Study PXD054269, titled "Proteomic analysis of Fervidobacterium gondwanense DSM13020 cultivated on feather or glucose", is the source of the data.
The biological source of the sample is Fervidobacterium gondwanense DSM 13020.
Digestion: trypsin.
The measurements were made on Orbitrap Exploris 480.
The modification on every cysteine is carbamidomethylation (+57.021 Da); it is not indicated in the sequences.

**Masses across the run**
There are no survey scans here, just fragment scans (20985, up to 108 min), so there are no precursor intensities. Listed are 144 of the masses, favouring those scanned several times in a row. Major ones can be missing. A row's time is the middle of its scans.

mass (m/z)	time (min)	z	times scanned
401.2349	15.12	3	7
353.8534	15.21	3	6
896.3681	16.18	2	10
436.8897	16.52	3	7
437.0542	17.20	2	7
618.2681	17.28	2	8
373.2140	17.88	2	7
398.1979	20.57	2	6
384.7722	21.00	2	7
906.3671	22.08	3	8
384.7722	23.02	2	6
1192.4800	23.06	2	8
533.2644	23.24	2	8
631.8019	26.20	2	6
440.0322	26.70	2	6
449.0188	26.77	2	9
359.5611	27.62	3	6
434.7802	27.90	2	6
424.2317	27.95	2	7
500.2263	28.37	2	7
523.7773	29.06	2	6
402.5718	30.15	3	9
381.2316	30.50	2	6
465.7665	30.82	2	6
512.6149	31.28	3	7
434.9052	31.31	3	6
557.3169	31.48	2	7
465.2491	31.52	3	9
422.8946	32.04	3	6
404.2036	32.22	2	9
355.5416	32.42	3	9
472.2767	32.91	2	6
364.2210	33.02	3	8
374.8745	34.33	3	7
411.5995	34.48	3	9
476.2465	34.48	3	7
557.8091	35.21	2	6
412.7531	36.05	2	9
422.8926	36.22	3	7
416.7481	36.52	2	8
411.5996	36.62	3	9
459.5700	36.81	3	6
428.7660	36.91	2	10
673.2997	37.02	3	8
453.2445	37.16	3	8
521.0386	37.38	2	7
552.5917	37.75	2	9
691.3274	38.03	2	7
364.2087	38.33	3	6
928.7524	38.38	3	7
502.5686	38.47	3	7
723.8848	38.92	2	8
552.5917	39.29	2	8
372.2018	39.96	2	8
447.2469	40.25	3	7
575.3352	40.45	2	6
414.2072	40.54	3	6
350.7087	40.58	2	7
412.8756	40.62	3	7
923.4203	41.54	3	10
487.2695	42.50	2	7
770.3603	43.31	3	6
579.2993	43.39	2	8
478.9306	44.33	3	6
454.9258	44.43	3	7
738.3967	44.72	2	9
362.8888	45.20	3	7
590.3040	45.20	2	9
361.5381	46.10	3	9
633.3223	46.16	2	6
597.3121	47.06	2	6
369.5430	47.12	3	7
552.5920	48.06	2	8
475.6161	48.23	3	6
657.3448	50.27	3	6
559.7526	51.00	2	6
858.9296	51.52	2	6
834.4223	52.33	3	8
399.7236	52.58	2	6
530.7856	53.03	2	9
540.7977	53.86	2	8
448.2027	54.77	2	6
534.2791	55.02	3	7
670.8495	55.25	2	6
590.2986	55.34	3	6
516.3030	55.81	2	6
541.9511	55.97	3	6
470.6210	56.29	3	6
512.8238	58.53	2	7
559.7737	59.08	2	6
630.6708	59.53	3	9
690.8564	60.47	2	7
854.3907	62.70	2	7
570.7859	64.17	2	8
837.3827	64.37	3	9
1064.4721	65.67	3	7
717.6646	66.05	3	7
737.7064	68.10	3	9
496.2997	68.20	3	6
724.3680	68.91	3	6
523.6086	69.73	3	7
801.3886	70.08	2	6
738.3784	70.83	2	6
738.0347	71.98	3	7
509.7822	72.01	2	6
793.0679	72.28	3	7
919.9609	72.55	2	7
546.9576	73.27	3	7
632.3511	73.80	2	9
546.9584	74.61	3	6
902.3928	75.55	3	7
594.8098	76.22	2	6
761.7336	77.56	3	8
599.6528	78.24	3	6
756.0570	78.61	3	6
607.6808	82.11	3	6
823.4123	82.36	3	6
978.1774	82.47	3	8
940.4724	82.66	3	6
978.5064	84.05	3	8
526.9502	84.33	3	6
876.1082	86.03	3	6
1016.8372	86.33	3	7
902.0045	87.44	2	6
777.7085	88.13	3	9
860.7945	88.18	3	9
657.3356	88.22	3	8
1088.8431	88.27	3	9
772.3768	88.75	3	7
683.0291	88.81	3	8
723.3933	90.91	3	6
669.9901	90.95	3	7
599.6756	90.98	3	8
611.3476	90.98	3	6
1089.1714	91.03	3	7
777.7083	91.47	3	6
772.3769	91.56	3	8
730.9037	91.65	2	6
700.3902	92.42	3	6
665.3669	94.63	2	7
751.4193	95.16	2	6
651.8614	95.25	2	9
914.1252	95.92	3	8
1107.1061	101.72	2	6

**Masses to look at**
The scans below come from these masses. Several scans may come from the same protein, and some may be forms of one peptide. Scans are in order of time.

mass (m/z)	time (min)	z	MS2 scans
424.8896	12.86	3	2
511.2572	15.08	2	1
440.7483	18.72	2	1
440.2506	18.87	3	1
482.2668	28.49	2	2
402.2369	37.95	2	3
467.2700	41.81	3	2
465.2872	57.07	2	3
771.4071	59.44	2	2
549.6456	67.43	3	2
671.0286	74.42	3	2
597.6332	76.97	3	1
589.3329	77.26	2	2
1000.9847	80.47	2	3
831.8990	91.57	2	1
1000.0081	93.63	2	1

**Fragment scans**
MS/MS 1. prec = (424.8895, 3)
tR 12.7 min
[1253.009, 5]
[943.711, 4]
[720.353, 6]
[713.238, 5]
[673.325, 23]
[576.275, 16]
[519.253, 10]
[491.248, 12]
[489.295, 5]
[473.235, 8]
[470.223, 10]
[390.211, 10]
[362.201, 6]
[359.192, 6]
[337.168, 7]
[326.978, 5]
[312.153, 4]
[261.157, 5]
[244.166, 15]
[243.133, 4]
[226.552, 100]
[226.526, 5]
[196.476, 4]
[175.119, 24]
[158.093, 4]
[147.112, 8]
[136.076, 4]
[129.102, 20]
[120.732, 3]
Assignment: TKELQPGESQR, probability 0.99
Source protein: Beta-glucosidase (SAMN02745226_00449, A0A1M7S474)
Peak assignments:
| m/z | ion |
|---|---|
| 175.119 | y1+ |
| 390.211 | y3+ |
| 519.253 | y4+ |
| 576.275 | y5+ |
| 673.325 | y6+ |
| 337.168 | y6++ |
| 359.192 | b3+ |
| 158.093 | y1-NH3+ |

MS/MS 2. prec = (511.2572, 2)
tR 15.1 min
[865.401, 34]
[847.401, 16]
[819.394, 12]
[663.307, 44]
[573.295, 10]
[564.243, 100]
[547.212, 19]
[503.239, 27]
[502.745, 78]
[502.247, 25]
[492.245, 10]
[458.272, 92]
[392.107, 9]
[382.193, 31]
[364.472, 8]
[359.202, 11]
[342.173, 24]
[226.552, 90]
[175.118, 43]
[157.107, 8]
Assignment: RYEDVPSR, probability 0.99
Source protein: Beta-glucosidase (SAMN02745226_00449, A0A1M7S474)
Peak assignments:
| m/z | ion |
|---|---|
| 175.118 | y1+ |
| 359.202 | y3+ |
| 458.272 | y4+ |
| 573.295 | y5+ |
| 865.401 | y7+ |
| 564.243 | b4+ |
| 663.307 | b5+ |
| 847.401 | b7+ |
| 157.107 | y1-H2O+ |
| 342.173 | y3-NH3+ |
| 547.212 | b4-NH3+ |
| 819.394 | a7+ |
| 502.247 | parent-H2O++ |
| 502.745 | parent-NH3++ |

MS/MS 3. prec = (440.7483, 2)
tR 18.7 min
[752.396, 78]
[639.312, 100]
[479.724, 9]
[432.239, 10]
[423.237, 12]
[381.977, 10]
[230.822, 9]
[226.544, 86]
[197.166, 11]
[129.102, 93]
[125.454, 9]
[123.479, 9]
Assignment: KLSETFR, probability 0.99
Source protein: Beta-glucosidase (SAMN02745226_00449, A0A1M7S474)
Peak assignments:
| m/z | ion |
|---|---|
| 423.237 | y3+ |
| 639.312 | y5+ |
| 752.396 | y6+ |
| 432.239 | parent-NH3++ |

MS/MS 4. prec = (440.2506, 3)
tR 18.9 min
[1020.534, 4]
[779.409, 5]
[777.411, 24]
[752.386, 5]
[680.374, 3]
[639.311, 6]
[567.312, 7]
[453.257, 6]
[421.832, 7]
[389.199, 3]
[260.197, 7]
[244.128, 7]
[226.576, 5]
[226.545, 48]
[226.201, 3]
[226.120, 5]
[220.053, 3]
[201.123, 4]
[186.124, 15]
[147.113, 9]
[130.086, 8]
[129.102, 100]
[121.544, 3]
Assignment: GKIDKPYQELK, probability 0.99
Source protein: Beta-glucosidase (SAMN02745226_00449, A0A1M7S474)
Peak assignments:
| m/z | ion |
|---|---|
| 147.113 | y1+ |
| 260.197 | y2+ |
| 777.411 | y6+ |
| 453.257 | y7++ |
| 1020.534 | y8+ |
| 567.312 | y9++ |
| 186.124 | b2+ |
| 129.102 | y1-H2O+ |
| 130.086 | y1-NH3+ |

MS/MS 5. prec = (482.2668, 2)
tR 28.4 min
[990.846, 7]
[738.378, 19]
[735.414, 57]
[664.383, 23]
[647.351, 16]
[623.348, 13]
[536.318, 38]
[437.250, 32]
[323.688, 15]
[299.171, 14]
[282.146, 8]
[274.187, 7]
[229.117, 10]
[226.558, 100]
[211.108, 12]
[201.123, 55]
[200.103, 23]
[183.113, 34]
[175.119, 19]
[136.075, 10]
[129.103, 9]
Assignment: EVAQVYVR, probability 0.99
Source protein: Beta-glucosidase (SAMN02745226_00449, A0A1M7S474)
Peak assignments:
| m/z | ion |
|---|---|
| 175.119 | y1+ |
| 274.187 | y2+ |
| 437.250 | y3+ |
| 536.318 | y4+ |
| 664.383 | y5+ |
| 735.414 | y6+ |
| 229.117 | b2+ |
| 647.351 | y5-NH3+ |
| 211.108 | b2-H2O+ |
| 282.146 | b3-H2O+ |
| 201.123 | a2+ |
| 200.103 | int(AQ) |
| 299.171 | int(VAQ) |
| 136.075 | immonium Y |

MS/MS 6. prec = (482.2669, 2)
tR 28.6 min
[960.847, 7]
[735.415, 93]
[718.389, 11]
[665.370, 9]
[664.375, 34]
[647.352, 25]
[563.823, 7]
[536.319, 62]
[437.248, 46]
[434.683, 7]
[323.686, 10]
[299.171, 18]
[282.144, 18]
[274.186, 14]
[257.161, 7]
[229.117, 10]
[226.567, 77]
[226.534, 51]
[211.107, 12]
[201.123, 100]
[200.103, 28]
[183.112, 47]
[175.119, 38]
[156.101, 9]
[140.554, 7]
The same precursor as scan 5 and at about the same time. Recurring here: scan 5's b2+, y1+, y2+, y3+, y4+, y5+ and y6+.
Assignment: EVAQVYVR, probability 0.99
Source protein: Beta-glucosidase (SAMN02745226_00449, A0A1M7S474)
Peak assignments:
| m/z | ion |
|---|---|
| 175.119 | y1+ |
| 274.186 | y2+ |
| 437.248 | y3+ |
| 536.319 | y4+ |
| 664.375 | y5+ |
| 735.415 | y6+ |
| 229.117 | b2+ |
| 257.161 | y2-NH3+ |
| 647.352 | y5-NH3+ |
| 718.389 | y6-NH3+ |
| 211.107 | b2-H2O+ |
| 282.144 | b3-H2O+ |
| 201.123 | a2+ |
| 200.103 | int(AQ) |
| 299.171 | int(VAQ) |

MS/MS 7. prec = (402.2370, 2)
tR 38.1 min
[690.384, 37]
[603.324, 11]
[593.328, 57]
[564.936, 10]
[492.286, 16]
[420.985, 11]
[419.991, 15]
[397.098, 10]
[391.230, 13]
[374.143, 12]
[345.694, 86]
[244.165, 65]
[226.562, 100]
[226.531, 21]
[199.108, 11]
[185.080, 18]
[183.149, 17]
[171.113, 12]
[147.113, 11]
Assignment: LPTTFPK, probability 0.99
Source protein: Beta-glucosidase (SAMN02745226_00449, A0A1M7S474)
Peak assignments:
| m/z | ion |
|---|---|
| 147.113 | y1+ |
| 244.165 | y2+ |
| 391.230 | y3+ |
| 492.286 | y4+ |
| 593.328 | y5+ |
| 690.384 | y6+ |
| 345.694 | y6++ |
| 183.149 | a2+ |
| 171.113 | int(PT-CO) |
| 199.108 | int(PT) |

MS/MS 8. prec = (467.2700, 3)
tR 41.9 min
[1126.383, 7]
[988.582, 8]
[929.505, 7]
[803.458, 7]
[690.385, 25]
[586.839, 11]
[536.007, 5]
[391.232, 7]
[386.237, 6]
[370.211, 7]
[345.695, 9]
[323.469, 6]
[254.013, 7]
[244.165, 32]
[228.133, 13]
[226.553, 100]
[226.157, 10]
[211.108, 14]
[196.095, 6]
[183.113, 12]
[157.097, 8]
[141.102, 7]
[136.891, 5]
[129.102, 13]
Relative to scan 7, this peptide measures about 596.33 Da heavier. Recurring here: that scan's y2+, y3+, y6+ and y6++.
Assignment: INPSGKLPTTFPK, probability 0.99
Source protein: Beta-glucosidase (SAMN02745226_00449, A0A1M7S474)
Peak assignments:
| m/z | ion |
|---|---|
| 244.165 | y2+ |
| 391.232 | y3+ |
| 690.385 | y6+ |
| 345.695 | y6++ |
| 803.458 | y7+ |
| 988.582 | y9+ |
| 586.839 | y11++ |
| 228.133 | b2+ |
| 129.102 | y1-H2O+ |
| 226.157 | y2-H2O+ |
| 211.108 | b2-NH3+ |
| 370.211 | int(PSGK) |
| 386.237 | int(SGKL) |

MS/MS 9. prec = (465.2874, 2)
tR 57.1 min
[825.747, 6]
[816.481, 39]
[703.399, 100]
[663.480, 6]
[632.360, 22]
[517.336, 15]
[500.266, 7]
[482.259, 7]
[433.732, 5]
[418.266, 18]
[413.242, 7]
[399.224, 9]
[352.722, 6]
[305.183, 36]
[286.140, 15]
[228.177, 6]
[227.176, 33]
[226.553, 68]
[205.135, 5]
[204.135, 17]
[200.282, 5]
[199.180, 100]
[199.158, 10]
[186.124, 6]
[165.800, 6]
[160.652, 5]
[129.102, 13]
Assignment: ILADVLTGK, probability 0.99
Source protein: Beta-glucosidase (SAMN02745226_00449, A0A1M7S474)
Peak assignments:
| m/z | ion |
|---|---|
| 204.135 | y2+ |
| 305.183 | y3+ |
| 418.266 | y4+ |
| 517.336 | y5+ |
| 632.360 | y6+ |
| 703.399 | y7+ |
| 816.481 | y8+ |
| 227.176 | b2+ |
| 413.242 | b4+ |
| 129.102 | y1-H2O+ |
| 186.124 | y2-H2O+ |
| 199.180 | a2+ |
| 286.140 | int(ADV) |
| 399.224 | int(LADV) |

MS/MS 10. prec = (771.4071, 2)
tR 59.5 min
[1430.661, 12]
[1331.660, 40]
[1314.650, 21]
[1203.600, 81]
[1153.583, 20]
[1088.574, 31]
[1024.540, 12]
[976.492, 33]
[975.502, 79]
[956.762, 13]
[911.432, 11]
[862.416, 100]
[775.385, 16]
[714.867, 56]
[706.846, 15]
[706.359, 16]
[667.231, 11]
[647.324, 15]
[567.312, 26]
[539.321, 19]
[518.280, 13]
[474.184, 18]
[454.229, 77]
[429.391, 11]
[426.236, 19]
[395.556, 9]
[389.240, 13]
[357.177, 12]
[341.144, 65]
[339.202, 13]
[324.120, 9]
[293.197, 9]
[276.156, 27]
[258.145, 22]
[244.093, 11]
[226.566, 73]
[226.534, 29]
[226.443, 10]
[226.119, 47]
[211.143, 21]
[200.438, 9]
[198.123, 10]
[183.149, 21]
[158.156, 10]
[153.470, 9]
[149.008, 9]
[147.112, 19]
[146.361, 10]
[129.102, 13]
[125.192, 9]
Assignment: LPQDIISQEEIEK, probability 0.99
Source protein: Beta-glucosidase (SAMN02745226_00449, A0A1M7S474)
Peak assignments:
| m/z | ion |
|---|---|
| 147.112 | y1+ |
| 276.156 | y2+ |
| 389.240 | y3+ |
| 518.280 | y4+ |
| 647.324 | y5+ |
| 775.385 | y6+ |
| 862.416 | y7+ |
| 975.502 | y8+ |
| 1088.574 | y9+ |
| 1203.600 | y10+ |
| 1331.660 | y11+ |
| 714.867 | y12++ |
| 211.143 | b2+ |
| 339.202 | b3+ |
| 454.229 | b4+ |
| 567.312 | b5+ |
| 1024.540 | b9+ |
| 1153.583 | b10+ |
| 129.102 | y1-H2O+ |
| 258.145 | y2-H2O+ |
| 1314.650 | y11-NH3+ |
| 706.359 | y12-NH3++ |
| 183.149 | a2+ |
| 426.236 | a4+ |
| 539.321 | a5+ |
| 198.123 | int(PQ-CO) |
| 226.119 | int(PQ) |
| 244.093 | int(QD) |
| 341.144 | int(PQD) |
| 357.177 | int(QDI) |
| 474.184 | int(SQEE) |

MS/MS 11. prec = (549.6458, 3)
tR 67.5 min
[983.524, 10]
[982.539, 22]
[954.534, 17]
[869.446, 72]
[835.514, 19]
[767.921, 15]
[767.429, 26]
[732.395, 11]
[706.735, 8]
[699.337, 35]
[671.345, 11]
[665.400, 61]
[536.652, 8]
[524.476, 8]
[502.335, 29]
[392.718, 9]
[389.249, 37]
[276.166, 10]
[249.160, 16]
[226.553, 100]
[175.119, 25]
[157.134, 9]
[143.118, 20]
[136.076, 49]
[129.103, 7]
Assignment: IAERNDLGIYILTR, probability 0.99
Source protein: Beta-glucosidase (SAMN02745226_00449, A0A1M7S474)
Peak assignments:
| m/z | ion |
|---|---|
| 175.119 | y1+ |
| 276.166 | y2+ |
| 389.249 | y3+ |
| 502.335 | y4+ |
| 665.400 | y5+ |
| 835.514 | y7+ |
| 767.429 | y13++ |
| 699.337 | b6+ |
| 869.446 | b8+ |
| 982.539 | b9+ |
| 157.134 | a2+ |
| 671.345 | a6+ |
| 954.534 | a9+ |
| 136.076 | immonium Y |

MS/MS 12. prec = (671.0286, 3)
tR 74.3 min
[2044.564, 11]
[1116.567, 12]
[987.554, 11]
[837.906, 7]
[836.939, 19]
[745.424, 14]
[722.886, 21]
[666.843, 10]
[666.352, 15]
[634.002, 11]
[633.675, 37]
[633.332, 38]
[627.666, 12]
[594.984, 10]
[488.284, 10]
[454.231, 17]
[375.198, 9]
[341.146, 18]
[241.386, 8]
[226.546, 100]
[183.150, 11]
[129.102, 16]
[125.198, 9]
Against scan 10, this peptide measures about 469.26 Da heavier. Shared peaks include that scan's b4+. Moved by the same mass: scan 10's y2+ to 745.424 (y6+ here), y4+ to 987.554 (y8+ here).
Assignment: LPQDIISQEEIEKIAER, probability 0.99
Source protein: Beta-glucosidase (SAMN02745226_00449, A0A1M7S474)
Peak assignments:
| m/z | ion |
|---|---|
| 375.198 | y3+ |
| 488.284 | y4+ |
| 745.424 | y6+ |
| 987.554 | y8+ |
| 666.352 | y11++ |
| 722.886 | y12++ |
| 836.939 | y14++ |
| 633.332 | y16+++ |
| 454.231 | b4+ |
| 183.150 | a2+ |
| 341.146 | int(PQD) |

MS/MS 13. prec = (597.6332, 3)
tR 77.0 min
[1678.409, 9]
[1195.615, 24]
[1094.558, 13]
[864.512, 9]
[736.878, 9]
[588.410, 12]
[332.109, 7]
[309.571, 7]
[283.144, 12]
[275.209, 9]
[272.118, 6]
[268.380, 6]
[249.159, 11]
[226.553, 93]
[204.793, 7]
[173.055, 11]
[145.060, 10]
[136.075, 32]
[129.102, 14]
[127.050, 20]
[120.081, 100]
Assignment: GDFYLTDDEFSIIKK, probability 0.90
Source protein: Beta-glucosidase (SAMN02745226_00449, A0A1M7S474)
Peak assignments:
| m/z | ion |
|---|---|
| 275.209 | y2+ |
| 588.410 | y5+ |
| 864.512 | y7+ |
| 1094.558 | y9+ |
| 1195.615 | y10+ |
| 173.055 | b2+ |
| 129.102 | y1-H2O+ |
| 145.060 | a2+ |
| 332.109 | int(TDD) |
| 120.081 | immonium F |
| 136.075 | immonium Y |

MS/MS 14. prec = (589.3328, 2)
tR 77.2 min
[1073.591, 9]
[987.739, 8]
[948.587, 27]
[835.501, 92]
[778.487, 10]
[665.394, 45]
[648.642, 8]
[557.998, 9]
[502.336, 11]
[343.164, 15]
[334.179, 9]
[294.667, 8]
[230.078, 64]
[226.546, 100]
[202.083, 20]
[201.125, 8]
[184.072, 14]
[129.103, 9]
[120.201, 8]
Compared with scan 11, this peptide measures about 469.26 Da lighter. Shared peaks include that scan's y4+, y5+ and y7+. Moved by the same mass: scan 11's b6+ to 230.078 (b2+ here).
Assignment: NDLGIYILTR, probability 0.99
Source protein: Beta-glucosidase (SAMN02745226_00449, A0A1M7S474)
Peak assignments:
| m/z | ion |
|---|---|
| 502.336 | y4+ |
| 665.394 | y5+ |
| 778.487 | y6+ |
| 835.501 | y7+ |
| 948.587 | y8+ |
| 230.078 | b2+ |
| 343.164 | b3+ |
| 202.083 | a2+ |
| 334.179 | int(GIY) |

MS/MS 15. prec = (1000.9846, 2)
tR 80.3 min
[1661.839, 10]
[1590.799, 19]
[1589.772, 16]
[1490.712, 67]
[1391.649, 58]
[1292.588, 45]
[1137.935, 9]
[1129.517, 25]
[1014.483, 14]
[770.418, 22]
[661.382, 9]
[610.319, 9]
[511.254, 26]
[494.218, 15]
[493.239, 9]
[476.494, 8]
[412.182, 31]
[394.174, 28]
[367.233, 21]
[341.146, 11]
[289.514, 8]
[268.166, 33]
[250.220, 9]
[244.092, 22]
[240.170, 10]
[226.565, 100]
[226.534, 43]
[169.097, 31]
Assignment: ENPAVVVYDEDIYVGYR, probability 0.99
Source protein: Beta-glucosidase (SAMN02745226_00449, A0A1M7S474)
Peak assignments:
| m/z | ion |
|---|---|
| 770.418 | y6+ |
| 1014.483 | y8+ |
| 1129.517 | y9+ |
| 1292.588 | y10+ |
| 1391.649 | y11+ |
| 1490.712 | y12+ |
| 1589.772 | y13+ |
| 244.092 | b2+ |
| 341.146 | b3+ |
| 412.182 | b4+ |
| 511.254 | b5+ |
| 610.319 | b6+ |
| 394.174 | b4-H2O+ |
| 493.239 | b5-H2O+ |
| 494.218 | b5-NH3+ |
| 169.097 | int(PA) |
| 268.166 | int(PAV) |
| 367.233 | int(PAVV) |

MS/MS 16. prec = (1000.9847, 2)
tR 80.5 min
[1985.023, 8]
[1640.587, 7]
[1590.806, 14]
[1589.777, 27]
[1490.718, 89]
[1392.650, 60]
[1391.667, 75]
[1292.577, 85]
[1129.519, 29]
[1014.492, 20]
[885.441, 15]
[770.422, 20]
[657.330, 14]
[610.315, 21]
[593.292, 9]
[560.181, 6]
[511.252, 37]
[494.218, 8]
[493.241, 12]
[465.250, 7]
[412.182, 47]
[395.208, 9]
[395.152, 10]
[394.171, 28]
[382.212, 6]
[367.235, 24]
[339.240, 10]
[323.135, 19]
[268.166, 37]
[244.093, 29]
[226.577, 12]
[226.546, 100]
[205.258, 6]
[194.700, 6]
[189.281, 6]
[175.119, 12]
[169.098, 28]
Same precursor as scan 15 and at about the same time. Shared peaks include scan 15's b6+, y6+, y8+, y9+, y10+, y11+, y12+ and y13+.
Assignment: ENPAVVVYDEDIYVGYR, probability 0.99
Source protein: Beta-glucosidase (SAMN02745226_00449, A0A1M7S474)
Peak assignments:
| m/z | ion |
|---|---|
| 175.119 | y1+ |
| 395.208 | y3+ |
| 657.330 | y5+ |
| 770.422 | y6+ |
| 885.441 | y7+ |
| 1014.492 | y8+ |
| 1129.519 | y9+ |
| 1292.577 | y10+ |
| 1391.667 | y11+ |
| 1490.718 | y12+ |
| 1589.777 | y13+ |
| 244.093 | b2+ |
| 412.182 | b4+ |
| 511.252 | b5+ |
| 610.315 | b6+ |
| 323.135 | b3-H2O+ |
| 394.171 | b4-H2O+ |
| 395.152 | b4-NH3+ |
| 493.241 | b5-H2O+ |
| 494.218 | b5-NH3+ |
| 593.292 | b6-NH3+ |
| 169.098 | int(PA) |
| 268.166 | int(PAV) |
| 367.235 | int(PAVV) |

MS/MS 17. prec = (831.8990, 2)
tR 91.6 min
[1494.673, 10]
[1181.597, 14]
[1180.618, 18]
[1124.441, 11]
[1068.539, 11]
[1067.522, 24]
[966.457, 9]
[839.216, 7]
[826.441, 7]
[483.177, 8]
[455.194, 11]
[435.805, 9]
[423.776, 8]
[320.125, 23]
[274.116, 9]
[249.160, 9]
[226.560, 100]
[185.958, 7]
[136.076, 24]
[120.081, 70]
Assignment: GDFYLTDDEFSIIK, probability 0.60 / none of these, probability 0.40
Source protein: Beta-glucosidase (SAMN02745226_00449, A0A1M7S474), if the peptide is right
Peak assignments:
| m/z | ion |
|---|---|
| 1067.522 | y9+ |
| 1180.618 | y10+ |
| 320.125 | b3+ |
| 120.081 | immonium F |
| 136.076 | immonium Y |

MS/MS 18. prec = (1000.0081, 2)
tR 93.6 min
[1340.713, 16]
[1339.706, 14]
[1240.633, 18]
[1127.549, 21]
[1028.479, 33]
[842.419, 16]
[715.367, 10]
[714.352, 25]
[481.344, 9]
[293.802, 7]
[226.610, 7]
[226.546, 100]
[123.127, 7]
Assignment: SLCDAIVLVWQPGQEAGR, probability 0.90
Source protein: Beta-glucosidase (SAMN02745226_00449, A0A1M7S474)
Peak assignments:
| m/z | ion |
|---|---|
| 714.352 | y7+ |
| 842.419 | y8+ |
| 1028.479 | y9+ |
| 1127.549 | y10+ |
| 1240.633 | y11+ |
| 1339.706 | y12+ |
| 1340.713 | y12+ isotope |

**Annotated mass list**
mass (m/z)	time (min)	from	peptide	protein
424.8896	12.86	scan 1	TKELQPGESQR	Beta-glucosidase (A0A1M7S474)
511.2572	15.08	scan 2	RYEDVPSR	Beta-glucosidase (A0A1M7S474)
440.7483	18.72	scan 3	KLSETFR	Beta-glucosidase (A0A1M7S474)
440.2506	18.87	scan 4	GKIDKPYQELK	Beta-glucosidase (A0A1M7S474)
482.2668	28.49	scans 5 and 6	EVAQVYVR	Beta-glucosidase (A0A1M7S474)
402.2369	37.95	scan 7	LPTTFPK	Beta-glucosidase (A0A1M7S474)
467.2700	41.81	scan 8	INPSGKLPTTFPK	Beta-glucosidase (A0A1M7S474)
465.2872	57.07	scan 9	ILADVLTGK	Beta-glucosidase (A0A1M7S474)
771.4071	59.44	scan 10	LPQDIISQEEIEK	Beta-glucosidase (A0A1M7S474)
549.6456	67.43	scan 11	IAERNDLGIYILTR	Beta-glucosidase (A0A1M7S474)
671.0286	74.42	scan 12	LPQDIISQEEIEKIAER	Beta-glucosidase (A0A1M7S474)
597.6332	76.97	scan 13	GDFYLTDDEFSIIKK	Beta-glucosidase (A0A1M7S474)
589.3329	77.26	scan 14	NDLGIYILTR	Beta-glucosidase (A0A1M7S474)
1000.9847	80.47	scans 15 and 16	ENPAVVVYDEDIYVGYR	Beta-glucosidase (A0A1M7S474)
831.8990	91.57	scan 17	GDFYLTDDEFSIIK (uncertain)	Beta-glucosidase (A0A1M7S474), if the peptide is right
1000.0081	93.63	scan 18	SLCDAIVLVWQPGQEAGR	Beta-glucosidase (A0A1M7S474)

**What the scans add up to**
- Scans 1, 2, 3, 4, 5, 6, 7, 8, 9, 10, 11, 12, 13, 14, 15, 16 and 18: 15 peptides of Beta-glucosidase (SAMN02745226_00449, A0A1M7S474). These scans cover residues 426-452, 465-485, 508-555, 563-579, 631-638, 642-652 and 657-667 of its 712 residues. Scan 17 may belong here too.